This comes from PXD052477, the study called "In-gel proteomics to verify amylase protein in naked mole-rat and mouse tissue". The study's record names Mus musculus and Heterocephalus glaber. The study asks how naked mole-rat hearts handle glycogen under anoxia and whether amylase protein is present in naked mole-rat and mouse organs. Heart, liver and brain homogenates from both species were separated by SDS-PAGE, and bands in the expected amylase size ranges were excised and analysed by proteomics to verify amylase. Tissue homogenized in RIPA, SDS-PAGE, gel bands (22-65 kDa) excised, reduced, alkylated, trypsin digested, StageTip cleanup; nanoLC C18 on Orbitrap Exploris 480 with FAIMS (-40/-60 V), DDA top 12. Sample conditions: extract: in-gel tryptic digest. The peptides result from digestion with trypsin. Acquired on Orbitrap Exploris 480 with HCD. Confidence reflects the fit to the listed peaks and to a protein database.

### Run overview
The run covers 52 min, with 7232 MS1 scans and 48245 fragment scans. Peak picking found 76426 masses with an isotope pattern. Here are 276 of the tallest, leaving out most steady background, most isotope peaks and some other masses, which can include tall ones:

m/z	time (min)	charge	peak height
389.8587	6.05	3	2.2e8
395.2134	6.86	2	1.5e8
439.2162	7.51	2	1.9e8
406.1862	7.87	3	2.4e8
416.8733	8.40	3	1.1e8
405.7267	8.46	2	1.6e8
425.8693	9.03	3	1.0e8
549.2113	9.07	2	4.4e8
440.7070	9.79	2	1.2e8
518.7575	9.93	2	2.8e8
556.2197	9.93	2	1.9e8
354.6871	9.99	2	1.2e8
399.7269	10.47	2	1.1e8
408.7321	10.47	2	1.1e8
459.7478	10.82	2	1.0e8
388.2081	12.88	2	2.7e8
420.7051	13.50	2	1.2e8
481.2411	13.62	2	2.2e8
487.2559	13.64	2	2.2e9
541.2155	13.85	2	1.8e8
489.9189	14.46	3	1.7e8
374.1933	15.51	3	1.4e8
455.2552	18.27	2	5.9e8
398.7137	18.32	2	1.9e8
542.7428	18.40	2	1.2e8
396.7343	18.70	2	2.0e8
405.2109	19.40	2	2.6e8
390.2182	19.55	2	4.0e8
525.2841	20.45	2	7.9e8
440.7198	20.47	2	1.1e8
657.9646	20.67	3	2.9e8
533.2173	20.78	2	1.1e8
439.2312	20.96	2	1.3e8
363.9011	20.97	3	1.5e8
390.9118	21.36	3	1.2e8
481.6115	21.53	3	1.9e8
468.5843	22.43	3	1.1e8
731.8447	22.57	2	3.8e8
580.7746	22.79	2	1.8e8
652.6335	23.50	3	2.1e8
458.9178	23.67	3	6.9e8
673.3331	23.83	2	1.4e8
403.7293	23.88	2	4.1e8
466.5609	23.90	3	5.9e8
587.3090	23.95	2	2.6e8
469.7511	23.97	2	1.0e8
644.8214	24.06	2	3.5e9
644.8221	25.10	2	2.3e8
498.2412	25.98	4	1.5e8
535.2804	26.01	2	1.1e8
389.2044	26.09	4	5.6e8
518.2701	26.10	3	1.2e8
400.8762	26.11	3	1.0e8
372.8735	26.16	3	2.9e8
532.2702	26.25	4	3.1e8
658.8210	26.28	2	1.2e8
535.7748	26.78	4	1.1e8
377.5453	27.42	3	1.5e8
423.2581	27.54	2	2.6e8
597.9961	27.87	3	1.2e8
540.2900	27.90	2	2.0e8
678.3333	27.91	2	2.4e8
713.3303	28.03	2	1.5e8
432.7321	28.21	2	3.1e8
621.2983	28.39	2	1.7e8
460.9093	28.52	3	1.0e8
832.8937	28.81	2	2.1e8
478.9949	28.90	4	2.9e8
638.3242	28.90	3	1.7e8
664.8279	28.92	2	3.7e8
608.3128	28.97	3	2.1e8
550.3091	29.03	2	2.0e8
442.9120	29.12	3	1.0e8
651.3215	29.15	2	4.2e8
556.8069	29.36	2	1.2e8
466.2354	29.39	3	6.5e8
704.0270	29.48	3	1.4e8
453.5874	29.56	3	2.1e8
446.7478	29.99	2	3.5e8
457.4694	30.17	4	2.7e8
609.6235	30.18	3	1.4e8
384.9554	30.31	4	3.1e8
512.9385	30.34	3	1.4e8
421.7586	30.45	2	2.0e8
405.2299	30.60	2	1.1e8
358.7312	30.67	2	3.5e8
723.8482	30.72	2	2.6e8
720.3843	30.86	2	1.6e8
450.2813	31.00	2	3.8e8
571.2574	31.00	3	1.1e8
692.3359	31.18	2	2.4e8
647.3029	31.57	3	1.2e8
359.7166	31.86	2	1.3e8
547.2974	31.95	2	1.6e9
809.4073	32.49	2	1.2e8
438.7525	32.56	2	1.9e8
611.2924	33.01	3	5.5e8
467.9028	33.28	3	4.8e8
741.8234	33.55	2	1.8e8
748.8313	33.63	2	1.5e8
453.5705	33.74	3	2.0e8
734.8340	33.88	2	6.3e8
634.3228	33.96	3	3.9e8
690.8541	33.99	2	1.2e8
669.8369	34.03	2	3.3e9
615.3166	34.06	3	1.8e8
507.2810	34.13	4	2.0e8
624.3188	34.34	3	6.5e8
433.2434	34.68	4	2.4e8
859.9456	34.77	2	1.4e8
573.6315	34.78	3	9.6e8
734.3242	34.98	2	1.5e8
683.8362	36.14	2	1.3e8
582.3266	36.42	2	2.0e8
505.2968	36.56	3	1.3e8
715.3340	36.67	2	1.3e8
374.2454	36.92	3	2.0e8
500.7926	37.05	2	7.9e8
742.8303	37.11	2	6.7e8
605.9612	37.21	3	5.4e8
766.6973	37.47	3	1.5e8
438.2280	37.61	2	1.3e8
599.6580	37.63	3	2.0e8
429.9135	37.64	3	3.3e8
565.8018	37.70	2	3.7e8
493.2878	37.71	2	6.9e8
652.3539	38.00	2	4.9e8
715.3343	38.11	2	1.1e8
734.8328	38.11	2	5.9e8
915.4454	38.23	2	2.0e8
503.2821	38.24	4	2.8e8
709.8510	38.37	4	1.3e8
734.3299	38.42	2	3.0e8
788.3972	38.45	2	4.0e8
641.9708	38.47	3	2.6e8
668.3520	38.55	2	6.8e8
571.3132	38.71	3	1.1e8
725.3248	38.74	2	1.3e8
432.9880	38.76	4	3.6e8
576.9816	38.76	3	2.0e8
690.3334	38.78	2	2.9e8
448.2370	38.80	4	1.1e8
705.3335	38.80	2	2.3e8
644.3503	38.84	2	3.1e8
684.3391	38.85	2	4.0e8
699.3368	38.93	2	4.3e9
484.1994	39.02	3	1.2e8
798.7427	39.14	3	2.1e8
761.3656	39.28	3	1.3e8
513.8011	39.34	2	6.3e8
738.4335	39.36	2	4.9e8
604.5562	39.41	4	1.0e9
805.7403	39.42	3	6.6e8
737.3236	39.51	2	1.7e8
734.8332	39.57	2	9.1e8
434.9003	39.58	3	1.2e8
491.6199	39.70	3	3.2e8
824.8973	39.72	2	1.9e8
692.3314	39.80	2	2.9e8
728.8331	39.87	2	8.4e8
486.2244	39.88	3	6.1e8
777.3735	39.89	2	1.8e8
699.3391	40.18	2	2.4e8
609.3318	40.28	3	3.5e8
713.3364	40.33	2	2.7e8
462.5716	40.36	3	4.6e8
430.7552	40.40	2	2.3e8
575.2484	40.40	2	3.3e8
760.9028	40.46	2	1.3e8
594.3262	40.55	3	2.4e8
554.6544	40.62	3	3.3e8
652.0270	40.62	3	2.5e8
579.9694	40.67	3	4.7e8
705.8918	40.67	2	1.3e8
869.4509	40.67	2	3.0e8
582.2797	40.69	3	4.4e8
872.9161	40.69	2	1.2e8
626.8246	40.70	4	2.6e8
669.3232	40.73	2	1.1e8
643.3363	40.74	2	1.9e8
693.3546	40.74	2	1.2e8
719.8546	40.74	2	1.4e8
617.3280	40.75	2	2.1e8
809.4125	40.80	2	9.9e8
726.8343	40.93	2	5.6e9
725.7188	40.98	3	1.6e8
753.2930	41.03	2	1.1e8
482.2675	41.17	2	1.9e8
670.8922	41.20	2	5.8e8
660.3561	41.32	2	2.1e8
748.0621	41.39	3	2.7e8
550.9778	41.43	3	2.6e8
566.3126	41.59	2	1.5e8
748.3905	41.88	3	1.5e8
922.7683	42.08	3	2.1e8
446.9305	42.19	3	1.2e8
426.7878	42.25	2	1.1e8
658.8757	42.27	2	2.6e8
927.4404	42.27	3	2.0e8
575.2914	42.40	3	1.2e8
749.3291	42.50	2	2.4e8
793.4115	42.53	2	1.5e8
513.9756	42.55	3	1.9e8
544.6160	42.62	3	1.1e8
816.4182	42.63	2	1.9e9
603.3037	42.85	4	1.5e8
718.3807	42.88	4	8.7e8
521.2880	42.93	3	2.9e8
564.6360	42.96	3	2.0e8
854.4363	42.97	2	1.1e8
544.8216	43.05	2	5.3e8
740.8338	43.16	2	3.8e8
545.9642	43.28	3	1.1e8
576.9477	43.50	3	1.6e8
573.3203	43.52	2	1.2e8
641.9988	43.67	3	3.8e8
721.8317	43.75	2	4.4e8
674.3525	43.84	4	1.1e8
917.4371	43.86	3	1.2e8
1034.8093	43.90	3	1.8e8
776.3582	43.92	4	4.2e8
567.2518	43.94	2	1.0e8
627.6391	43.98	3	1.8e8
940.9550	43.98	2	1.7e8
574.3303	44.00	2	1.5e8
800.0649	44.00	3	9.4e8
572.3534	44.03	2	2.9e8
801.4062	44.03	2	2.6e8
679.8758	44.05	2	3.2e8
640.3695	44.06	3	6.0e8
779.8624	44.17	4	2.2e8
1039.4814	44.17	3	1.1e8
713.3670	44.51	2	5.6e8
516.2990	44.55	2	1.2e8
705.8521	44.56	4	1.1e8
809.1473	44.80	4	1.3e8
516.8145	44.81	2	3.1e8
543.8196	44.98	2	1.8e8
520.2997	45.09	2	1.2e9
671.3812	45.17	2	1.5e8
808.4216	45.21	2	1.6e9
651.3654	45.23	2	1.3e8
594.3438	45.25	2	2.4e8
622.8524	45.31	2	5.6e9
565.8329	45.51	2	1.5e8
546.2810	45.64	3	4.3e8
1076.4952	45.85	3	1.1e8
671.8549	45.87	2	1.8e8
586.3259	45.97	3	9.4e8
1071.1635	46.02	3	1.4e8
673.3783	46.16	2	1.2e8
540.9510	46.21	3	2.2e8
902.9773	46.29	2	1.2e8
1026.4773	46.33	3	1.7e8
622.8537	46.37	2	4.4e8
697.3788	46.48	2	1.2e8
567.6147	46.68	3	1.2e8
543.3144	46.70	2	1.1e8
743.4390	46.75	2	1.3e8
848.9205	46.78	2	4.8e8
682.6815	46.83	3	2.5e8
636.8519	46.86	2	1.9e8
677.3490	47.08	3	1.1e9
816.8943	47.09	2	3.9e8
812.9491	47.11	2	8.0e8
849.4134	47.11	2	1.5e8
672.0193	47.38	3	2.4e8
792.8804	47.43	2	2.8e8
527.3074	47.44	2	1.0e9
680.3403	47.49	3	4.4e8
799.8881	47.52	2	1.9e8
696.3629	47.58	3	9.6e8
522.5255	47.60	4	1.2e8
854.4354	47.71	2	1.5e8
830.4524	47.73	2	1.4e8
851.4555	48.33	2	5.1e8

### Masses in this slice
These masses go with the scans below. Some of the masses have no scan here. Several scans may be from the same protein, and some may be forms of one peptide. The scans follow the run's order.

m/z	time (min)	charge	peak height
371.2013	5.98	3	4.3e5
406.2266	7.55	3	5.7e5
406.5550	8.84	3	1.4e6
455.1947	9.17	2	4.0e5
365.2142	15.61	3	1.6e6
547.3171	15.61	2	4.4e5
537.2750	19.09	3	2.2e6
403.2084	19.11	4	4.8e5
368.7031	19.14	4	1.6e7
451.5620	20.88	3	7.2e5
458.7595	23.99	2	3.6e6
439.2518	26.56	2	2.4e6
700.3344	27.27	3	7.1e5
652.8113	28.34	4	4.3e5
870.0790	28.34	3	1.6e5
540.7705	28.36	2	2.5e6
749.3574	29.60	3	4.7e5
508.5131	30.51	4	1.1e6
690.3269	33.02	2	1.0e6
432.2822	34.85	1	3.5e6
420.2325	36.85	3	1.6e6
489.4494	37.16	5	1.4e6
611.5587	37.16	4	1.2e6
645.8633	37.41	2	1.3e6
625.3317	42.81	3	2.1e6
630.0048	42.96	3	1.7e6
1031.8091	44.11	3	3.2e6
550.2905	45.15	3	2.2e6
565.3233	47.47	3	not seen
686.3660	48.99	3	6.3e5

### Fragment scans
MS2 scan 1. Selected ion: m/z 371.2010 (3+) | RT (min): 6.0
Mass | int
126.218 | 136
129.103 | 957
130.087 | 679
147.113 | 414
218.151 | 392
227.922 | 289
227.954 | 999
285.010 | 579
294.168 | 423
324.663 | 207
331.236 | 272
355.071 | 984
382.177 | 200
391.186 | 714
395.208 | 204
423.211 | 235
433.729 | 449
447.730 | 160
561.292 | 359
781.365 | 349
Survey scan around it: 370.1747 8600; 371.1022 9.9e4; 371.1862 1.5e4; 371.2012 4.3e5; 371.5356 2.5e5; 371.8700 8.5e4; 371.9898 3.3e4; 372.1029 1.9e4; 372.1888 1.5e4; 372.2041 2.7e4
Fragment ions: 129.103 = y1-H2O, 391.186 = b6++, 130.087 = y1-NH3, 294.168 = b2, 147.113 = y1, 218.151 = y2, 561.292 = y5, 781.365 = b6, 331.236 = y3, 423.211 = b3, 324.663 = b5-H2O++, 395.208 = int(HEK), 382.177 = b6-H2O++, 447.730 = b7++
Top hit: RHEKDDLAK
Assignment confidence: near certain, 99%
From: Serine beta-lactamase-like protein LACTB, mitochondrial (Lactb, A0AAX6PPA3, Heterocephalus glaber)

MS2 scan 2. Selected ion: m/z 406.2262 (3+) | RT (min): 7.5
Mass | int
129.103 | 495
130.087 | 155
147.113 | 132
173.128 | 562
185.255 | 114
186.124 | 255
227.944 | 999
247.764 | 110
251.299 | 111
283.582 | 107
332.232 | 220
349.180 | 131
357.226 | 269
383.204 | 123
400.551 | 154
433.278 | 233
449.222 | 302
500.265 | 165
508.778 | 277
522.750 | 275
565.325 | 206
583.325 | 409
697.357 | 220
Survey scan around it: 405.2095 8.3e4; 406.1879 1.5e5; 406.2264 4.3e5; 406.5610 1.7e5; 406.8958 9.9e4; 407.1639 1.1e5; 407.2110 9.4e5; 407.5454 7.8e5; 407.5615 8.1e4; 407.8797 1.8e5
Fragment ions: 173.128 = a2, 129.103 = y1-H2O, 583.325 = b5, 508.778 = y9++, 357.226 = b3, 186.124 = int(GK), 433.278 = y4, 332.232 = y3, 697.357 = b6, 565.325 = y10++, 500.265 = y9-NH3++, 130.087 = y1-NH3, 400.551 = prec-NH3+++, 147.113 = y1, 349.180 = b6++, 383.204 = int(RPE)
Top hit: SLRPENSTGKK
Assignment confidence: near certain, 99%
From: Atypical kinase COQ8A, mitochondrial (GW7_08598, G5BL23, Heterocephalus glaber)

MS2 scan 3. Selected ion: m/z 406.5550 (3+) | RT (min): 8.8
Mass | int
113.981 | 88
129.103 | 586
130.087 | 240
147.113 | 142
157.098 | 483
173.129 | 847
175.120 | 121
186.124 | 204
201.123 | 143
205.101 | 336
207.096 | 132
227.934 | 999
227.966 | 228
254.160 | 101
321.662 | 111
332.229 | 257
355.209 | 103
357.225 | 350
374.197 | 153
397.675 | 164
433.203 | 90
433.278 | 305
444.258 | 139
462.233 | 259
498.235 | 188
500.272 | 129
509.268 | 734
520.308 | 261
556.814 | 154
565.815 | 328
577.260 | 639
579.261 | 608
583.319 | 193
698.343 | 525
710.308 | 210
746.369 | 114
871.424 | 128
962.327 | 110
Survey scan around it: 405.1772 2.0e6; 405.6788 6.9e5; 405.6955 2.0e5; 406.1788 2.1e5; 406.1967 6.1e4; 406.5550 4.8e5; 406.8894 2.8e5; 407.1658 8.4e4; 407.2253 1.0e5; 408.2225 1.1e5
Against scan 2, the neutral mass is about 0.99 Da heavier. Recurring here: that scan's b3, b5, y1, y3 and y4. Shifted by that mass, divided by the ion's charge: that scan's b6 to 698.343, y9++ to 509.268, y10++ to 565.815.
Fragment ions: 173.129 = a2, 509.268 = y9++, 129.103 = y1-H2O, 698.343 = b6, 357.225 = b3, 565.815 = y10++, 433.278 = y4, 520.308 = y5, 332.229 = y3, 130.087 = y1-NH3, 186.124 = int(GK), 583.319 = b5, 201.123 = b2, 147.113 = y1, 746.369 = y7-H2O, 254.160 = int(RP)
Top hit: SLRPEN[+0.9840]STGKK
Assignment confidence: near certain, 99%
From: Atypical kinase COQ8A, mitochondrial (GW7_08598, G5BL23, Heterocephalus glaber)

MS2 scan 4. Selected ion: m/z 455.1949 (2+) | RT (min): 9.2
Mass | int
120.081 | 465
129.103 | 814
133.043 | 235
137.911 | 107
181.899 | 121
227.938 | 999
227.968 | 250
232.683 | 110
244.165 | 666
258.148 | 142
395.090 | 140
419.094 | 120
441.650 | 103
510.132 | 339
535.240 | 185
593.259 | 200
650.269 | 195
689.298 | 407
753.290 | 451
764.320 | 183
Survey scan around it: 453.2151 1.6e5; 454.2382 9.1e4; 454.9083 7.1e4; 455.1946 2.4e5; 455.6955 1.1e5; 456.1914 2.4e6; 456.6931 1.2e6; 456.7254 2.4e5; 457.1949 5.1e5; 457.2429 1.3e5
Fragment ions: 129.103 = a2, 244.165 = y2, 753.290 = y6, 510.132 = int(C[+57.0215]SM[+15.9949]D), 133.043 = imm. C(cam), 593.259 = y5
Top hit: GVC[+57.0215]SM[+15.9949]DPK
Assignment confidence: very likely, 90%
From: Serine hydroxymethyltransferase (Shmt1, G5BMY1, Heterocephalus glaber)

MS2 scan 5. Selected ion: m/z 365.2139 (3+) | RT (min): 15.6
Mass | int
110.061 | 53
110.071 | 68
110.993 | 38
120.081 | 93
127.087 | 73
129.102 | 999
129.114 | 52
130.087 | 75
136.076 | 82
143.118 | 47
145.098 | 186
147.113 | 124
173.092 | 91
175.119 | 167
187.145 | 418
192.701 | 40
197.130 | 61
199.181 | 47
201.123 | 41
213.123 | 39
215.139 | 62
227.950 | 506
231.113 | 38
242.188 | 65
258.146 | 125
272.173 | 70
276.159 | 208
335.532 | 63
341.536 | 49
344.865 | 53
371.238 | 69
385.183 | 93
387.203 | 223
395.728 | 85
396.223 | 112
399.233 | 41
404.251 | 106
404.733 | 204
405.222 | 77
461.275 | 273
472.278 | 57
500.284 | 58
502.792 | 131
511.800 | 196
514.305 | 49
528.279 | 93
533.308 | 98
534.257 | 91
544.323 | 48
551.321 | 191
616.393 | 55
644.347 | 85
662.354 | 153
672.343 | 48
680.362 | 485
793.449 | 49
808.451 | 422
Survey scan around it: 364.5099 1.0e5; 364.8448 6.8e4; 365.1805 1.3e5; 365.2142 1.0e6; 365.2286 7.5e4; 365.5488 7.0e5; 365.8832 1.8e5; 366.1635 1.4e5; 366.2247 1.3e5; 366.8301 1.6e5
Fragment ions: 129.102 = y1-H2O, 680.362 = y5, 808.451 = y6, 187.145 = int(TL-CO), 461.275 = y7++, 276.159 = y2, 404.733 = y6++, 511.800 = y8++, 551.321 = y4, 145.098 = a2, 662.354 = y5-H2O, 502.792 = y8-H2O++, 258.146 = y2-H2O, 147.113 = y1, 396.223 = y6-NH3++, 404.251 = y3, 533.308 = y4-H2O, 120.081 = imm. F, 173.092 = b2, 534.257 = int(EFKE), 395.728 = y6-H2O++, 130.087 = y1-NH3, 242.188 = int(LK), 215.139 = int(TL), 197.130 = int(TL-H2O), 472.278 = int(TLKE), 341.536 = y8+++
Top hit: ATLKEFKEK
Assignment confidence: near certain, 99%
From: Serine hydroxymethyltransferase (Shmt1, G5BMY1, Heterocephalus glaber)

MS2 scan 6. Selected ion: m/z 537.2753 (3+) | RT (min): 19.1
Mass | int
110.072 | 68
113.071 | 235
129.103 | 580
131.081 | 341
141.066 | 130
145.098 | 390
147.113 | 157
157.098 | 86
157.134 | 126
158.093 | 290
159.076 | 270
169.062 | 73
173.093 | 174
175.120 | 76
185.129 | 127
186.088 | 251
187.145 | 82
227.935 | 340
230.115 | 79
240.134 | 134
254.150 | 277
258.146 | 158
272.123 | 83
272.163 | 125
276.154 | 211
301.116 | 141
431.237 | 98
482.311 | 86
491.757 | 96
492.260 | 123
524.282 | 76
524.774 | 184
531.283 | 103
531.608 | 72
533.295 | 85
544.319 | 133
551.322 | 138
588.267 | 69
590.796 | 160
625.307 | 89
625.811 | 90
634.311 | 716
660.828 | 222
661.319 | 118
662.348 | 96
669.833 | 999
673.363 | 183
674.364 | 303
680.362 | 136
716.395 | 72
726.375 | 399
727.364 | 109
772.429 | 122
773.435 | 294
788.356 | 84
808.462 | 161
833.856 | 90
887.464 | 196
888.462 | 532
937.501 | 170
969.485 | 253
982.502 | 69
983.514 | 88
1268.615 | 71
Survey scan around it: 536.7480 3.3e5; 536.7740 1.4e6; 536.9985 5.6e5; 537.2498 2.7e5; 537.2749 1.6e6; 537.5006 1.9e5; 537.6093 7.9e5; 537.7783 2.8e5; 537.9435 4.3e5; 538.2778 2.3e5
Fragment ions: 669.833 = y11++, 634.311 = y10++, 129.103 = y1-H2O, 726.375 = y12++, 131.081 = a2, 254.150 = b3-H2O, 159.076 = b2, 660.828 = y11-H2O++, 276.154 = y2, 524.774 = y8-NH3++, 937.501 = y7, 808.462 = y6, 590.796 = y9++, 258.146 = y2-H2O, 147.113 = y1, 551.322 = y4, 680.362 = y5, 141.066 = b2-H2O, 185.129 = int(LA), 157.134 = int(LA-CO), 272.163 = b3, 661.319 = y11-NH3++, 662.348 = y5-H2O, 625.811 = y10-H2O++ iso1, 625.307 = y10-H2O++, 524.282 = y8-H2O++, 531.608 = prec-NH3+++
Top hit: GTLASDQEKEFKEK
Assignment confidence: near certain, 99%
From: Serine beta-lactamase-like protein LACTB, mitochondrial (Lactb, A0AAX6PPA3, Heterocephalus glaber)
Probable co-eluting peptide: NADVELQQR/2 at m/z 536.77, with 175.120 = y1, 186.088 = b2, 301.116 = b3, 431.237 = y3, 544.319 = y4, 673.363 = y5, 772.429 = y6, 887.464 = y7

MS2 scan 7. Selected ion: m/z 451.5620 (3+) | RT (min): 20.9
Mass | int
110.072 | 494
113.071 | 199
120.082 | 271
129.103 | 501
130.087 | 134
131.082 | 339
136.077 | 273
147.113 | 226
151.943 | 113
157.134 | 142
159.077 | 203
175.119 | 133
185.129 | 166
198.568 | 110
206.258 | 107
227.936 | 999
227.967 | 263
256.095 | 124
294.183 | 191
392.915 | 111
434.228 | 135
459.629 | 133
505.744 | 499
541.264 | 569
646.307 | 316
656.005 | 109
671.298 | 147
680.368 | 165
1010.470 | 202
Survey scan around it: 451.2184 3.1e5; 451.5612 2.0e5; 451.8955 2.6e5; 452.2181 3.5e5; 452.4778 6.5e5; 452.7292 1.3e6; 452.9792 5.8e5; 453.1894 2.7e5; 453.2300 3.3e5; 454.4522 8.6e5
Compared with scan 6, this peptide measures about 257.14 Da lighter. The peaks in common include that scan's b2 and y1. Shifted by that mass, divided by the ion's charge: scan 6's y4 to 294.183 (y2 here), y7 to 680.368 (y5 here), y10++ to 505.744 (y8++ here), y11++ to 541.264 (y9++ here).
Fragment ions: 541.264 = y9++, 129.103 = y1-H2O, 505.744 = y8++, 131.082 = a2, 120.082 = imm. F, 147.113 = y1, 159.077 = b2, 294.183 = y2, 680.368 = y5, 130.087 = y1-NH3
Top hit: GTLASDQEKEFK
Assignment confidence: near certain, 98%
From: Serine beta-lactamase-like protein LACTB, mitochondrial (Lactb, A0AAX6PPA3, Heterocephalus glaber)

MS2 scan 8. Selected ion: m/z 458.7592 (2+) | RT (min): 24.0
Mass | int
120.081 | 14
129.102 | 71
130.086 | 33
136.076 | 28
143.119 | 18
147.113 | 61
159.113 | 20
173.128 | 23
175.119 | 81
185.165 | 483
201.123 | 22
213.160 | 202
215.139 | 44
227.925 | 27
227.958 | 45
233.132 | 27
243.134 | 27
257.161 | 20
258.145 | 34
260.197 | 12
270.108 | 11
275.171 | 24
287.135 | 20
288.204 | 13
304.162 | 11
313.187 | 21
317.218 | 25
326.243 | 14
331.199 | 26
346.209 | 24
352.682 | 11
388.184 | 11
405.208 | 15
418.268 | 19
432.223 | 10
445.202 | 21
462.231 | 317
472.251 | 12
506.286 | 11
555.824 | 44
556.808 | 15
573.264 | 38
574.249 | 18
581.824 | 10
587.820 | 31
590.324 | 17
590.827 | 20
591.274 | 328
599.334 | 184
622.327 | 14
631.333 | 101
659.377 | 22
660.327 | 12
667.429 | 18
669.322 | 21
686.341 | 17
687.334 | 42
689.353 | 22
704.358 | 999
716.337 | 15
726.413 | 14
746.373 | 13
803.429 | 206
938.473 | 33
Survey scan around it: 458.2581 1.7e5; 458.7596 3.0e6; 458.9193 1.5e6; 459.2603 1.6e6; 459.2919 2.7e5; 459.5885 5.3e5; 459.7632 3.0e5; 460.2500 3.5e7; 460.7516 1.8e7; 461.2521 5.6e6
Fragment ions: 704.358 = y6, 185.165 = a2, 591.274 = y5, 462.231 = y4, 803.429 = y7, 213.160 = b2, 175.119 = y1, 215.139 = int(LE-CO), 687.334 = y6-NH3, 573.264 = y5-H2O, 243.134 = int(LE), 445.202 = y4-NH3, 287.135 = y2-NH3, 574.249 = y5-NH3, 686.341 = y6-H2O, 405.208 = y3, 326.243 = b3, 352.682 = y6++, 304.162 = y2, 388.184 = y3-NH3
Top hit: IVLEGTER
Assignment confidence: near certain, 99%
From: Guanine nucleotide exchange factor C9orf72 homolog (C9orf72, Q6DFW0, Mus musculus)

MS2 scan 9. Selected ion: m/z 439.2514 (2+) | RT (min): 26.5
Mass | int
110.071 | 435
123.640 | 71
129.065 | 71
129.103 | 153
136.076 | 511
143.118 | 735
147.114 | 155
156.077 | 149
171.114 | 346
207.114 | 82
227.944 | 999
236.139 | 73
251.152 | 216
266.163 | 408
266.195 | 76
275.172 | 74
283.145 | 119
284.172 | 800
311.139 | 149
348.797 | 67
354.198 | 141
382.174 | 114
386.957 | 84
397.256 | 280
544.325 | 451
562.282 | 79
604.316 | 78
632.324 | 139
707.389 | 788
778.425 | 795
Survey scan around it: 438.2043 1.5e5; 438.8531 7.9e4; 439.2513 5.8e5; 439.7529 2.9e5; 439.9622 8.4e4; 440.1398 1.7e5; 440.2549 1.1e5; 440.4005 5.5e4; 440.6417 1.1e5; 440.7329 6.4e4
Fragment ions: 284.172 = y2, 778.425 = y6, 707.389 = y5, 143.118 = a2, 136.076 = imm. Y, 544.325 = y4, 110.071 = imm. H, 266.163 = y2-H2O, 171.114 = b2, 397.256 = y3, 251.152 = int(IH), 147.114 = y1, 129.103 = y1-H2O, 311.139 = int(YF), 354.198 = y5++, 283.145 = int(YF-CO), 382.174 = int(AYF)
Top hit: VAYFIHK
Assignment confidence: near certain, 99%
From: Serine hydroxymethyltransferase (Shmt1, G5BMY1, Heterocephalus glaber)

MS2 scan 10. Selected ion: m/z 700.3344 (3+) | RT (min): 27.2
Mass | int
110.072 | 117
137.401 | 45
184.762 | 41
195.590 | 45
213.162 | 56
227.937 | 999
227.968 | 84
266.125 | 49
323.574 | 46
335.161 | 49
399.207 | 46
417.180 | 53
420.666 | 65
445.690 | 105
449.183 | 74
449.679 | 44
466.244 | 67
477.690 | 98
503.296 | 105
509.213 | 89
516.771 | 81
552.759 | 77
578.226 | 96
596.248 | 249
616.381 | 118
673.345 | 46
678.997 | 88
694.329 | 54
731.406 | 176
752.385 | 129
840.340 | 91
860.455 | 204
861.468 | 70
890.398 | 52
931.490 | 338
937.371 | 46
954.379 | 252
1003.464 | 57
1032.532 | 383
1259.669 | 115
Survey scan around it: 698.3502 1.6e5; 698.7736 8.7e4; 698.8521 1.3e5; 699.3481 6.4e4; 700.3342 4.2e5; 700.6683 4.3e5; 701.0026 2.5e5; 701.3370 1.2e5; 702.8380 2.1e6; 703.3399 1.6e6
Fragment ions: 1032.532 = y9, 931.490 = y8, 954.379 = b9, 596.248 = b5, 860.455 = y7, 731.406 = y6, 752.385 = y14++, 616.381 = y5, 110.072 = imm. H, 1259.669 = y12, 503.296 = y4, 477.690 = b9++, 578.226 = b5-H2O, 840.340 = b7, 509.213 = b4, 516.771 = y9++, 449.183 = b8++, 466.244 = y8++, 420.666 = b7++, 1003.464 = b10-CH4SO, 694.329 = prec-H2O+++, 266.125 = b2
Top hit: HQDQSPM[+15.9949]GGLTAEDIEKAR
Assignment confidence: near certain, 98%
From: Atypical kinase COQ8A, mitochondrial (GW7_08598, G5BL23, Heterocephalus glaber)

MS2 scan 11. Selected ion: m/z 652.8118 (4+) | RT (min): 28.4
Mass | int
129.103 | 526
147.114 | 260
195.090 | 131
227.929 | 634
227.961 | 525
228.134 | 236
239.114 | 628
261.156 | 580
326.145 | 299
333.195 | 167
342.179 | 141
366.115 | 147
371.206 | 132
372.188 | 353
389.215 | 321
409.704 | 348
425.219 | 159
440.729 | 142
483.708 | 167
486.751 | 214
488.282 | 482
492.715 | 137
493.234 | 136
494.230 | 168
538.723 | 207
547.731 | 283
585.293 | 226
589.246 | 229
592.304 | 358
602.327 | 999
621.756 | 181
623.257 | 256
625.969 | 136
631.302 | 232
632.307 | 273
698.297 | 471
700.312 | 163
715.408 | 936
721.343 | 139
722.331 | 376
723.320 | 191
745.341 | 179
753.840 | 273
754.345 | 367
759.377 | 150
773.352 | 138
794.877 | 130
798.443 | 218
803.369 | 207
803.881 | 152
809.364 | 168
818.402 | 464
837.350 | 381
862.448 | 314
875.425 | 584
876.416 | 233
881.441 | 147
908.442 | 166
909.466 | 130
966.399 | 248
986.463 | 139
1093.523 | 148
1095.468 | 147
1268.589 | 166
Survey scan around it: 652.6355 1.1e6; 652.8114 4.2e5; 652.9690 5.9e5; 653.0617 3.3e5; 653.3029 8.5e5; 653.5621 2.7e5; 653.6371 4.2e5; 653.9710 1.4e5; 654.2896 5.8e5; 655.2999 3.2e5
Fragment ions: 239.114 = b2, 875.425 = y8, 129.103 = y1-H2O, 698.297 = b7, 818.402 = y7, 754.345 = b15++ iso1, 592.304 = y5, 409.704 = y7++, 326.145 = b3, 753.840 = b15++, 147.114 = y1, 803.369 = b16++, 745.341 = b15-NH3++, 494.230 = b5-H2O, 333.195 = y2, 425.219 = b4, 342.179 = int(GVQG), 986.463 = y9-NH3, 721.343 = y6, 493.234 = y9-H2O++, 794.877 = b16-NH3++
Top hit: THSVSADPSC[+57.0215]RPGPGVQGPESATWK
Assignment confidence: near certain, 99%
From: LOW QUALITY PROTEIN: capping protein, Arp2/3 and myosin-I linker protein 2 (Carmil2, A0AAX6SS25, Heterocephalus glaber)
Probable co-eluting peptide: M[+15.9949]SMKEVDEQM[+15.9949]LNVQNK/3 at m/z 652.63, with 261.156 = y2, 366.115 = b3, 389.215 = y3, 488.282 = y4, 602.327 = y5, 715.408 = y6, 837.350 = b7, 862.448 = y7

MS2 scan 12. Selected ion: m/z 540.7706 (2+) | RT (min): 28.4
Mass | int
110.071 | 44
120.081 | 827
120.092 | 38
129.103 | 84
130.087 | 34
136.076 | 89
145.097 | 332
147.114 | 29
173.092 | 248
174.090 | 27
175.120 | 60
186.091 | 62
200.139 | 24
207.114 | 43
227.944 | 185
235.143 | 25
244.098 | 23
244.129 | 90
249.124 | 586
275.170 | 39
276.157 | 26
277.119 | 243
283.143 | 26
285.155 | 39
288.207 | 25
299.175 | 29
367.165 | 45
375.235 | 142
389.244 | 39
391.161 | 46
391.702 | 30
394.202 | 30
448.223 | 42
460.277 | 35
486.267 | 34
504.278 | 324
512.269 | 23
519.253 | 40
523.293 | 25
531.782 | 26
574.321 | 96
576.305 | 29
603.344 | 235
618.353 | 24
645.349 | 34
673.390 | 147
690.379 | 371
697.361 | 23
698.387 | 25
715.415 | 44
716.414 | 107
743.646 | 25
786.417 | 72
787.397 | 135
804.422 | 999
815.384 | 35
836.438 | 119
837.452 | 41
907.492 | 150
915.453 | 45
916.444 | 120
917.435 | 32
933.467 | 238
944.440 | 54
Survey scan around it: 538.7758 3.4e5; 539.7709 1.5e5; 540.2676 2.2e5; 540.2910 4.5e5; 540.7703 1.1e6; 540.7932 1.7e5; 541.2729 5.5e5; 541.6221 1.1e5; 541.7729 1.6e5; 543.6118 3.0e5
Fragment ions: 804.422 = y7, 120.081 = imm. F, 249.124 = a2, 690.379 = y6, 504.278 = y4, 277.119 = b2, 933.467 = y8, 603.344 = y5, 375.235 = y3, 787.397 = y7-NH3, 916.444 = y8-NH3, 244.129 = y4-NH3++, 786.417 = y7-H2O, 175.120 = y1, 391.161 = b3, 915.453 = y8-H2O, 486.267 = y4-H2O, 394.202 = y7-NH3++, 288.207 = y2
Top hit: FENSVESLR
Assignment confidence: near certain, 99%
From: Serine beta-lactamase-like protein LACTB, mitochondrial (Lactb, A0AAX6PPA3, Heterocephalus glaber)
Probable co-eluting peptide: TAAYVNAIEK/2 at m/z 540.29, with 147.114 = y1, 173.092 = b2, 276.157 = y2, 460.277 = y4, 574.321 = y5, 673.390 = y6, 907.492 = y8

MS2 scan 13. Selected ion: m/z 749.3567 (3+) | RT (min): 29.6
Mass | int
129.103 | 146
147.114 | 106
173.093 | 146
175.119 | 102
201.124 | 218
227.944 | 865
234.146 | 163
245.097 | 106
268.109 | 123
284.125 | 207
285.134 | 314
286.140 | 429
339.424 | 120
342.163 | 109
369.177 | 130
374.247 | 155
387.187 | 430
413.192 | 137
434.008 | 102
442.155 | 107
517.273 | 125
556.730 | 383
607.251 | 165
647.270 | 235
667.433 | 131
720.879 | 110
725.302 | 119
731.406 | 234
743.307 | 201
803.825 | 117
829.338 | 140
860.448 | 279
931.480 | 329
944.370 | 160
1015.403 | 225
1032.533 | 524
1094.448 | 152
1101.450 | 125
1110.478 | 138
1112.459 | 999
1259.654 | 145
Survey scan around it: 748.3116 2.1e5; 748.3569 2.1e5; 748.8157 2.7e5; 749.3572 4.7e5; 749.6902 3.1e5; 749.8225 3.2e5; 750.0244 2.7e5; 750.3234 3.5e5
Relative to scan 10, this peptide measures about 147.07 Da heavier. Shared peaks include that scan's y6, y7, y8, y9 and y12. Shifted by that mass: scan 10's b2 to 413.192 (b3 here), b5 to 743.307 (b6 here), b9 to 1101.450 (b10 here).
Fragment ions: 1032.533 = y9, 931.480 = y8, 285.134 = b2, 860.448 = y7, 731.406 = y6, 743.307 = b6, 374.247 = y3, 1259.654 = y12, 413.192 = b3, 1101.450 = b10, 725.302 = b6-H2O, 175.119 = y1
Top hit: FHQDQSPM[+15.9949]GGLTAEDIEKAR
Assignment confidence: very likely, 95%
From: Atypical kinase COQ8A, mitochondrial (GW7_08598, G5BL23, Heterocephalus glaber)

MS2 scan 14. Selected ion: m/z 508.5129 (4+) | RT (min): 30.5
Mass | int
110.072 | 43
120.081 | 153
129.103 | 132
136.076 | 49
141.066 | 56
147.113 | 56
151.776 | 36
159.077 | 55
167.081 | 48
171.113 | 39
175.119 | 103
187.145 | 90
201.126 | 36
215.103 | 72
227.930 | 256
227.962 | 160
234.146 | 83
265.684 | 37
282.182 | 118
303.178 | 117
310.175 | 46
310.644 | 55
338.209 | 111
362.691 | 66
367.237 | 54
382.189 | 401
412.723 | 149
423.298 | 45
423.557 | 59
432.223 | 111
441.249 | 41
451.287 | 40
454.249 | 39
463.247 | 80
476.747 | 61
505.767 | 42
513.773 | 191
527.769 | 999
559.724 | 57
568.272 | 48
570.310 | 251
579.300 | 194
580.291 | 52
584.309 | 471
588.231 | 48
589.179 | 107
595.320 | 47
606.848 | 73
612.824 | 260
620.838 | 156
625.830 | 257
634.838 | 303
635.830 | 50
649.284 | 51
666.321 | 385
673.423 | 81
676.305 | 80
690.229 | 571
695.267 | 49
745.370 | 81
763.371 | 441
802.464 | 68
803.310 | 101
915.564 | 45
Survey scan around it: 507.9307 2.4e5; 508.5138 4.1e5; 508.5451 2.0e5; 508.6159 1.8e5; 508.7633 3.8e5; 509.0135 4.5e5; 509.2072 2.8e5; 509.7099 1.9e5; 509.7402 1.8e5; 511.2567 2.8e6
Fragment ions: 527.769 = b9++, 584.309 = b10++, 763.371 = y6, 382.189 = y6++, 666.321 = y5, 634.838 = b11++, 625.830 = b11-H2O++, 120.081 = imm. F, 412.723 = b7++, 303.178 = y2, 432.223 = y3, 175.119 = y1, 745.370 = y6-H2O, 463.247 = b8++, 423.557 = b11+++
Top hit: RPLERGDTELTPSFEQR
Assignment confidence: near certain, 99%
From: LOW QUALITY PROTEIN: capping protein, Arp2/3 and myosin-I linker protein 2 (Carmil2, A0AAX6SS25, Heterocephalus glaber)

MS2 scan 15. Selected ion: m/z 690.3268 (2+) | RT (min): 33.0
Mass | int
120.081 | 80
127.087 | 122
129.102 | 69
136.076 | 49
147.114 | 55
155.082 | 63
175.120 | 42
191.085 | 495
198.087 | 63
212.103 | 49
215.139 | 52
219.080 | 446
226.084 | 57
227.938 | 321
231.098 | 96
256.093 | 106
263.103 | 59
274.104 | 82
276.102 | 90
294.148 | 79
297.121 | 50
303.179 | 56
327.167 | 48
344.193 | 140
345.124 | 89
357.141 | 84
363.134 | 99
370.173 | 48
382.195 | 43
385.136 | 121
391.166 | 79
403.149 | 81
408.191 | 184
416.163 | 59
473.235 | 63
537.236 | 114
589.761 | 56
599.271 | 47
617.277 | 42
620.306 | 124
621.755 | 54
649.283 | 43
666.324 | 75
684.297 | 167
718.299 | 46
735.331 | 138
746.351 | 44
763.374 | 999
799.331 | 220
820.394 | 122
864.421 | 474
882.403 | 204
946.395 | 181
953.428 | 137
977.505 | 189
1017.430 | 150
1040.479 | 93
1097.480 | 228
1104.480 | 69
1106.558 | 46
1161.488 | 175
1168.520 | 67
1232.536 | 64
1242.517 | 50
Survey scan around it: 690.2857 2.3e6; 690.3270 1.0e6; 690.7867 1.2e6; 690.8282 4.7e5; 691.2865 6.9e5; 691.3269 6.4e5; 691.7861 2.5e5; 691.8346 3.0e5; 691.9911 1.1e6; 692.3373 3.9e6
Compared with scan 14, the neutral mass is about 651.38 Da lighter. Shared peaks include that scan's y1, y2, y5, y6 and y6++.
Fragment ions: 763.374 = y6, 864.421 = y7, 977.505 = y8, 385.136 = b4-H2O, 256.093 = b3-H2O, 274.104 = b3, 403.149 = b4, 120.081 = imm. F, 666.324 = y5, 303.179 = y2, 599.271 = b6-H2O, 1106.558 = y9, 746.351 = y6-NH3, 649.283 = y5-NH3, 382.195 = y6++, 617.277 = b6, 175.120 = y1
Top hit: GDTELTPSFEQR
Assignment confidence: near certain, 99%
From: LOW QUALITY PROTEIN: capping protein, Arp2/3 and myosin-I linker protein 2 (Carmil2, A0AAX6SS25, Heterocephalus glaber)
Probable co-eluting peptide: M[+15.9949]AGSAFDFENM[+15.9949]K/2 at m/z 690.29, with 147.114 = y1, 219.080 = b2, 276.102 = b3, 294.148 = y2, 363.134 = b4, 408.191 = y3, 537.236 = y4, 799.331 = y6, 1104.480 = y9, 1161.488 = y10, 1232.536 = y11

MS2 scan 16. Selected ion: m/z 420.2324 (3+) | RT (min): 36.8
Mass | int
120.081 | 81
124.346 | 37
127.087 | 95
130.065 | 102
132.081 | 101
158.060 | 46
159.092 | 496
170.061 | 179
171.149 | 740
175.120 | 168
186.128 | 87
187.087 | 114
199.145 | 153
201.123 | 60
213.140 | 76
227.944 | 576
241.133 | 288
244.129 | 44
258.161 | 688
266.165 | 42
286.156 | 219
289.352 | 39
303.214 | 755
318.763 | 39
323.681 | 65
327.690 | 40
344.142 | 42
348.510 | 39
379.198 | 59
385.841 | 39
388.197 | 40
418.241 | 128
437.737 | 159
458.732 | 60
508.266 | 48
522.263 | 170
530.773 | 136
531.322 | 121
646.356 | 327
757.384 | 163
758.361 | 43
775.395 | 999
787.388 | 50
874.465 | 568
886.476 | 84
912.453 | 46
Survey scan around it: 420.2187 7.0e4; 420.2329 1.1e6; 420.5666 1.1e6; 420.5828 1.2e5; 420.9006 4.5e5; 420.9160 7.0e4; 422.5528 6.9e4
Fragment ions: 775.395 = y6, 303.214 = y2, 171.149 = a2, 258.161 = int(VW-CO), 874.465 = y7, 159.092 = imm. W, 646.356 = y5, 286.156 = int(VW), 522.263 = y8-NH3++, 175.120 = y1, 757.384 = y6-H2O, 437.737 = y7++, 199.145 = b2, 530.773 = y8++, 418.241 = y3, 531.322 = y4, 323.681 = y5++, 379.198 = y6-H2O++, 244.129 = int(DK), 758.361 = y6-NH3, 266.165 = y4++, 388.197 = y6++
Top hit: VVWVEDIDKR
Assignment confidence: near certain, 99%
From: RNA helicase (GW7_04023, G5B9K0, Heterocephalus glaber)

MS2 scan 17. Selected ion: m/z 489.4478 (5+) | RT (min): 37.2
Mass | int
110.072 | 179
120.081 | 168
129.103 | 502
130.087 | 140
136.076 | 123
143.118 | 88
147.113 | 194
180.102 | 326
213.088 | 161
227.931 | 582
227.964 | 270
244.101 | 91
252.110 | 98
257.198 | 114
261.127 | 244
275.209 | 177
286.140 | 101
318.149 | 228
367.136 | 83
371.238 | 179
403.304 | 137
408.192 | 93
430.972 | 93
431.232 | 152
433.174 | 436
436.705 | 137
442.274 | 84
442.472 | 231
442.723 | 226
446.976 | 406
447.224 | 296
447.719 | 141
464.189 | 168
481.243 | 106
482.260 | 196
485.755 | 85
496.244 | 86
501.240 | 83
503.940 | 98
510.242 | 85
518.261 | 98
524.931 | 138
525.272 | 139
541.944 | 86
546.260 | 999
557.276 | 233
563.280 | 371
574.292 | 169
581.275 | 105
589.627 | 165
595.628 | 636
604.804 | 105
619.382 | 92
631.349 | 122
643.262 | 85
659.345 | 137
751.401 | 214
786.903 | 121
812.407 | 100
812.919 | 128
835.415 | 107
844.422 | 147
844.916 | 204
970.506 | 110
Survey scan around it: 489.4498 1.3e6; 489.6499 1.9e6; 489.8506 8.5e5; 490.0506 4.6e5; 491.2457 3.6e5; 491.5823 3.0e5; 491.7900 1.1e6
Fragment ions: 546.260 = b5, 595.628 = y16+++, 129.103 = y1-H2O, 433.174 = int(M[+15.9949]GLD), 563.280 = y15+++, 261.127 = b2, 318.149 = b3, 844.916 = y15++ iso1, 482.260 = b5-CH4SO, 147.113 = y1, 110.072 = imm. H, 275.209 = y2, 120.081 = imm. F, 464.189 = int(PDGGH), 431.232 = b4, 844.422 = y15++, 130.087 = y1-NH3, 524.931 = y14+++, 403.304 = y3, 659.345 = b6, 631.349 = a6, 786.903 = y14++, 257.198 = y2-H2O, 970.506 = y8, 835.415 = y15-H2O++, 604.804 = y10++, 286.140 = int(GLD), 252.110 = int(GGH), 619.382 = y5, 485.755 = y8++, 367.136 = int(DGGH)
Top hit: IM[+15.9949]GLDLPDGGHLTHGFM[+15.9949]TDKKK
Assignment confidence: near certain, 99%
From: Serine hydroxymethyltransferase (Shmt1, G5BMY1, Heterocephalus glaber)

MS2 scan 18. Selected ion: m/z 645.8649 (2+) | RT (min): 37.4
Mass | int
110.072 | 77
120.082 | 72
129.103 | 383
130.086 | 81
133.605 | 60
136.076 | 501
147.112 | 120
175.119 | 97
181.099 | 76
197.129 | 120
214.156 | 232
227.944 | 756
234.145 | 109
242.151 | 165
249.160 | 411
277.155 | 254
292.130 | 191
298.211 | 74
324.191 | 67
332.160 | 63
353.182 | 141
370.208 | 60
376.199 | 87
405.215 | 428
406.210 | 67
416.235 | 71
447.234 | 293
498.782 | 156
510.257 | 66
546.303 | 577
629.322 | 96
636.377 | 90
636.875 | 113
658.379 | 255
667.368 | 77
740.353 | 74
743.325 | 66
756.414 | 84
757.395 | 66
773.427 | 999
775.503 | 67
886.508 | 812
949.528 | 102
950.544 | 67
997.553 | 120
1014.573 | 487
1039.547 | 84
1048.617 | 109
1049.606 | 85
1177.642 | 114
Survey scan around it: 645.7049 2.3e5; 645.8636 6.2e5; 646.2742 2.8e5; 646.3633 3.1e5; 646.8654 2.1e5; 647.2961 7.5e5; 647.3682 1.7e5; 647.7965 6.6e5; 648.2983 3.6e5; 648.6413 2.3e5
Fragment ions: 773.427 = y7, 886.508 = y8, 546.303 = y5, 136.076 = imm. Y, 1014.573 = y9, 405.215 = b3, 249.160 = a2, 447.234 = y4, 277.155 = b2, 214.156 = int(QL-CO), 292.130 = int(YQ), 242.151 = int(QL), 498.782 = y9-H2O++, 997.553 = y9-NH3, 1177.642 = y10, 175.119 = y1, 629.322 = b5-NH3, 376.199 = y3, 756.414 = y7-NH3, 370.208 = int(QLQ)
Top hit: IYQLQVVANSR
Assignment confidence: near certain, 99%
From: Serine hydroxymethyltransferase (Shmt1, G5BMY1, Heterocephalus glaber)

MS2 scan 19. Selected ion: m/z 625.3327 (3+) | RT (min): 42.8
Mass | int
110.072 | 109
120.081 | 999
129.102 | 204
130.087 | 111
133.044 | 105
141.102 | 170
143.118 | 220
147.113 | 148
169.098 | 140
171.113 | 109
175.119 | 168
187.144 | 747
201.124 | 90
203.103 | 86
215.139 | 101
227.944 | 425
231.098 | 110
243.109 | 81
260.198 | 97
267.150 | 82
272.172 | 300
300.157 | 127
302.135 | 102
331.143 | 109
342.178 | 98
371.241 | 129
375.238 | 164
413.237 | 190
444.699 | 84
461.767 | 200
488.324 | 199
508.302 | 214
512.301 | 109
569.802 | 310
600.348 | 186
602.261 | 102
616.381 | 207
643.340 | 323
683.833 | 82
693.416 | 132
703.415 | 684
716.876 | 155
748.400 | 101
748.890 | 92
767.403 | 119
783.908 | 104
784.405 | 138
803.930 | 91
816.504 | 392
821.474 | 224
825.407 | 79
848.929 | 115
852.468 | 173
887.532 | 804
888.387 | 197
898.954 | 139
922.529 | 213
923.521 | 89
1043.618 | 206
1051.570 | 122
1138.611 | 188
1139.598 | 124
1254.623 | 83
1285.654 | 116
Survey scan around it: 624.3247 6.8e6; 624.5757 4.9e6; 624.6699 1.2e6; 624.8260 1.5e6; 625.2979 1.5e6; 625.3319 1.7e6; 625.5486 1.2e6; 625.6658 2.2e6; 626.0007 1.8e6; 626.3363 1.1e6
Fragment ions: 887.532 = y8, 703.415 = y6, 816.504 = y7, 143.118 = a2, 616.381 = y5, 1043.618 = y10, 488.324 = y4, 888.387 = b9, 175.119 = y1, 375.238 = y3, 331.143 = b3, 171.113 = b2, 133.044 = imm. C(cam), 302.135 = int(AET), 602.261 = b6
Top hit: AVC[+57.0215]AAETQGVALSQLSLR
Assignment confidence: near certain, 99%
From: Argininosuccinate lyase (ASL, A0A0N8ESY0, Heterocephalus glaber)

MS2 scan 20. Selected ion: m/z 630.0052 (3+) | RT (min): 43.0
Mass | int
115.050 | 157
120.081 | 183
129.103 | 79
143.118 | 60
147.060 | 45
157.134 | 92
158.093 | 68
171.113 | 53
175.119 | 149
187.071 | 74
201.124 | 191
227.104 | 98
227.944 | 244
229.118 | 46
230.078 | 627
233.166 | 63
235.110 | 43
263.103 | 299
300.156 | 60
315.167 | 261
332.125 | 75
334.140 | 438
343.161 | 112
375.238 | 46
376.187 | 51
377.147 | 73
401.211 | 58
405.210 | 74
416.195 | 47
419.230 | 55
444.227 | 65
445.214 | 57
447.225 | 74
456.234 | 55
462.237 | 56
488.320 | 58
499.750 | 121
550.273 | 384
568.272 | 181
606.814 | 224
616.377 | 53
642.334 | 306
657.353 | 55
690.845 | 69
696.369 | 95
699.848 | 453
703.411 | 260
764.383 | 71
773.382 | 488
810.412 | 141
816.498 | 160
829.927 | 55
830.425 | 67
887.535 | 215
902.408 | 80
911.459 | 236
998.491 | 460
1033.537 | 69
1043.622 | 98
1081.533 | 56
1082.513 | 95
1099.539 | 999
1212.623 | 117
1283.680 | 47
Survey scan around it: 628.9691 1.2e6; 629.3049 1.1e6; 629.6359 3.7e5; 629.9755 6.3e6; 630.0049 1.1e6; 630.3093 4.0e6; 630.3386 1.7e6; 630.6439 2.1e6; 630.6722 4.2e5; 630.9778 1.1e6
Fragment ions: 703.411 = y6, 887.535 = y8, 816.498 = y7, 175.119 = y1, 1043.622 = y10, 902.408 = b9, 158.093 = y1-NH3, 143.118 = a2, 488.320 = y4, 171.113 = b2, 616.377 = y5, 416.195 = b4, 375.238 = y3
Top hit: AVC[+71.0371]AAETQGVALSQLSLR
Assignment confidence: long shot, 35%
From: Argininosuccinate lyase (ASL, A0A0N8ESY0, Heterocephalus glaber), if the peptide is right

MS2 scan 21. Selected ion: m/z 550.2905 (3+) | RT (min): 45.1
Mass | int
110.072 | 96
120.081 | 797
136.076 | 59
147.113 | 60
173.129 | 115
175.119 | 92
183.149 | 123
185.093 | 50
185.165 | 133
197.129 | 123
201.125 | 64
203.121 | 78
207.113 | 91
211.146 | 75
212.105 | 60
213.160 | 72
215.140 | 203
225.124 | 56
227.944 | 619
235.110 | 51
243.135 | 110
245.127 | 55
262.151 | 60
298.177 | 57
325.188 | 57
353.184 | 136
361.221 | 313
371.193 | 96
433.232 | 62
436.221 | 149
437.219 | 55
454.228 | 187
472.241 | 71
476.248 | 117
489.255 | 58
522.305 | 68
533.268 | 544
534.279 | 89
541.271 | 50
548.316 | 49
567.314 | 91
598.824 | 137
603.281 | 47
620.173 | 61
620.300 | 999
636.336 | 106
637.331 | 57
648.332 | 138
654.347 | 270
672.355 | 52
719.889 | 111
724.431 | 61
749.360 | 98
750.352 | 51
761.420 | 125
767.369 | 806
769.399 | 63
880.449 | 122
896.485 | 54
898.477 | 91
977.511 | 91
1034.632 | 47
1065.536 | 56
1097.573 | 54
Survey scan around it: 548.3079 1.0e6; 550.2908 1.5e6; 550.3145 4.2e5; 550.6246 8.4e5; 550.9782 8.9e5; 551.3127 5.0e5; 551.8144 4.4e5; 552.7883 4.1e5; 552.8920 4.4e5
Fragment ions: 620.300 = y6, 767.369 = y7, 120.081 = imm. F, 533.268 = y5, 361.221 = y3, 654.347 = b6-H2O, 215.140 = a2, 454.228 = b4-H2O, 353.184 = b3-H2O, 183.149 = int(PL-CO), 880.449 = y8, 476.248 = y4, 173.129 = int(IS-CO), 243.135 = b2, 749.360 = y7-H2O, 371.193 = b3, 175.119 = y1, 977.511 = y9, 567.314 = b5-H2O, 207.113 = int(FS-CO), 211.146 = int(PL), 472.241 = b4, 201.125 = int(IS), 769.399 = b7, 262.151 = y2, 489.255 = y9++, 298.177 = int(ISP), 225.124 = b2-H2O, 245.127 = y2-NH3, 672.355 = b6, 235.110 = int(FS), 750.352 = y7-NH3, 185.093 = int(SP), 603.281 = y6-NH3
Top hit: ELQTISPLFSGDVSR
Assignment confidence: near certain, 99%
From: Argininosuccinate lyase (ASL, A0A0N8ESY0, Heterocephalus glaber)
Probable co-eluting peptide: LVLEVAQHLGESTVR/3 at m/z 550.98, with 213.160 = b2, 648.332 = y6, 761.420 = y7, 898.477 = y8, 1097.573 = y10

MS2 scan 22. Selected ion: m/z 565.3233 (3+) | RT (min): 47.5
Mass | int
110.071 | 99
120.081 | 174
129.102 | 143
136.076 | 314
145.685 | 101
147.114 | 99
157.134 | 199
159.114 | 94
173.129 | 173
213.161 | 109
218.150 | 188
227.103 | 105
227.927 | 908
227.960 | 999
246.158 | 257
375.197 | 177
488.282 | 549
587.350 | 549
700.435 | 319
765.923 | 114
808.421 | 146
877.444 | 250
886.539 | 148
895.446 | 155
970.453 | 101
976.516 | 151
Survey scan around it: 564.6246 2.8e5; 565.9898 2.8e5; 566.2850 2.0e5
Fragment ions: 488.282 = y4, 587.350 = y5, 700.435 = y6, 246.158 = y2, 877.444 = b8-H2O, 375.197 = y3, 895.446 = b8, 976.516 = b9-H2O, 886.539 = y8, 808.421 = b7, 213.161 = int(VL), 110.071 = imm. H
Top hit: LLSEHDLSVLVLEAR
Assignment confidence: near certain, 99%
From: Amine oxidase (MAOA, A0A0P6JY02, Heterocephalus glaber)

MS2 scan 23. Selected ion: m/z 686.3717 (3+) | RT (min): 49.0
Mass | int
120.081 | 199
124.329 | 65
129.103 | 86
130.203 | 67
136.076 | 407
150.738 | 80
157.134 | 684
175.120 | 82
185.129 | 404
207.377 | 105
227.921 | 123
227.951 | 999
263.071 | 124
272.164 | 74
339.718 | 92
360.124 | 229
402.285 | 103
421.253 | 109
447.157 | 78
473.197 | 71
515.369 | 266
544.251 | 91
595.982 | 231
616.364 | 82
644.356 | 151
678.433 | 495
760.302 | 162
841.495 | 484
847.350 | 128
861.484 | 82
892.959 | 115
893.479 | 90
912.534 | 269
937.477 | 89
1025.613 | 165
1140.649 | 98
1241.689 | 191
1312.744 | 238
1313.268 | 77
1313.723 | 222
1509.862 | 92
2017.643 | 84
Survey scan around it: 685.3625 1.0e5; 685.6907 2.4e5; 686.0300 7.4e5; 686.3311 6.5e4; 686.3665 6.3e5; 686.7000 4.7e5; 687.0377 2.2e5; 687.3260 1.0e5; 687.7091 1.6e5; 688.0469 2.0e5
Fragment ions: 157.134 = a2, 678.433 = y5, 841.495 = y6, 136.076 = imm. Y, 185.129 = b2, 912.534 = y7, 515.369 = y4, 1312.744 = y11, 360.124 = int(PDM[+15.9949]), 1241.689 = y10, 1025.613 = y8, 263.071 = int(DM[+15.9949]), 892.959 = y15++, 421.253 = y6++, 402.285 = y3, 1140.649 = y9, 339.718 = y5++, 129.103 = y1-H2O, 447.157 = int(SPDM[+15.9949]), 272.164 = b3
Top hit: ALSPDM[+15.9949]LATDLAYYLVRK via the M+1 peak
Assignment confidence: very likely, 85%
From: Argininosuccinate lyase (ASL, A0A0N8ESY0, Heterocephalus glaber)

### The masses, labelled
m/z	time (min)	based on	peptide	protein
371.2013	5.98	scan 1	RHEKDDLAK	Lactb
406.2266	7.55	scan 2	SLRPENSTGKK	Atypical kinase COQ8A, mitochondrial (G5BL23)
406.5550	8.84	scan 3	SLRPEN[+0.9840]STGKK	Atypical kinase COQ8A, mitochondrial (G5BL23)
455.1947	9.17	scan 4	GVC[+57.0215]SM[+15.9949]DPK	Shmt1
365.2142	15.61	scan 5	ATLKEFKEK	Shmt1
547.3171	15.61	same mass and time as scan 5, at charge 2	ATLKEFKEK	Shmt1
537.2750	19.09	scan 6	GTLASDQEKEFKEK	Lactb
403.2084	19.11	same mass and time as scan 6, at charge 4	GTLASDQEKEFKEK	Lactb
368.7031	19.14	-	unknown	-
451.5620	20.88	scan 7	GTLASDQEKEFK	Lactb
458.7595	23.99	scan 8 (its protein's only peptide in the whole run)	IVLEGTER	C9orf72 (rests on one peptide)
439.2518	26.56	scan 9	VAYFIHK	Shmt1
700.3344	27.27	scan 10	HQDQSPM[+15.9949]GGLTAEDIEKAR	Atypical kinase COQ8A, mitochondrial (G5BL23)
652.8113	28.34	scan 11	THSVSADPSC[+57.0215]RPGPGVQGPESATWK	Carmil2
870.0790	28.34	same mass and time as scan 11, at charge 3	THSVSADPSC[+57.0215]RPGPGVQGPESATWK	Carmil2
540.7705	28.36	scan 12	FENSVESLR	Lactb
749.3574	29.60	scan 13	FHQDQSPM[+15.9949]GGLTAEDIEKAR	Atypical kinase COQ8A, mitochondrial (G5BL23)
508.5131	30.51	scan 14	RPLERGDTELTPSFEQR	Carmil2
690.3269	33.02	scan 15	GDTELTPSFEQR	Carmil2
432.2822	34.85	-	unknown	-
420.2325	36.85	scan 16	VVWVEDIDKR	RNA helicase (G5B9K0)
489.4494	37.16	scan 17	IM[+15.9949]GLDLPDGGHLTHGFM[+15.9949]TDKKK	Shmt1
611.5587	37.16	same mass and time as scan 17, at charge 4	IM[+15.9949]GLDLPDGGHLTHGFM[+15.9949]TDKKK	Shmt1
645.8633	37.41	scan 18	IYQLQVVANSR	Shmt1
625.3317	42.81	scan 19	AVC[+57.0215]AAETQGVALSQLSLR	ASL
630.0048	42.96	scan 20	AVC[+71.0371]AAETQGVALSQLSLR (only a guess)	ASL, if the peptide is right
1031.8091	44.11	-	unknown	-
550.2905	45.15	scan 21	ELQTISPLFSGDVSR	ASL
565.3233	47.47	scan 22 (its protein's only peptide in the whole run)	LLSEHDLSVLVLEAR	MAOA (rests on one peptide)
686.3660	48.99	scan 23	ALSPDM[+15.9949]LATDLAYYLVRK via the M+1 peak	ASL

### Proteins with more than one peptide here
- Scans 1, 6, 7 and 12: 4 peptides of Serine beta-lactamase-like protein LACTB, mitochondrial (Lactb, A0AAX6PPA3, Heterocephalus glaber). These scans cover residues 245-258, 262-270 and 304-312 of its 551 residues.
- Scans 2, 3, 10 and 13: 3 peptides of Atypical kinase COQ8A, mitochondrial (GW7_08598, G5BL23, Heterocephalus glaber). These scans cover residues 207-226 and 280-290 of its 692 residues.
- Scans 4, 5, 9, 17 and 18: 5 peptides of Serine hydroxymethyltransferase (Shmt1, G5BMY1, Heterocephalus glaber). These scans cover residues 138-159, 272-279, 326-336, 421-427 and 443-451 of its 483 residues.
- Scans 11, 14 and 15: 3 peptides of LOW QUALITY PROTEIN: capping protein, Arp2/3 and myosin-I linker protein 2 (Carmil2, A0AAX6SS25, Heterocephalus glaber). These scans cover residues 1205-1221 and 1275-1299 of its 1445 residues.
- Scans 19, 21 and 23: 3 peptides of Argininosuccinate lyase (ASL, A0A0N8ESY0, Heterocephalus glaber). These scans cover residues 363-380 and 394-426 of its 472 residues. Scan 20 may belong here too.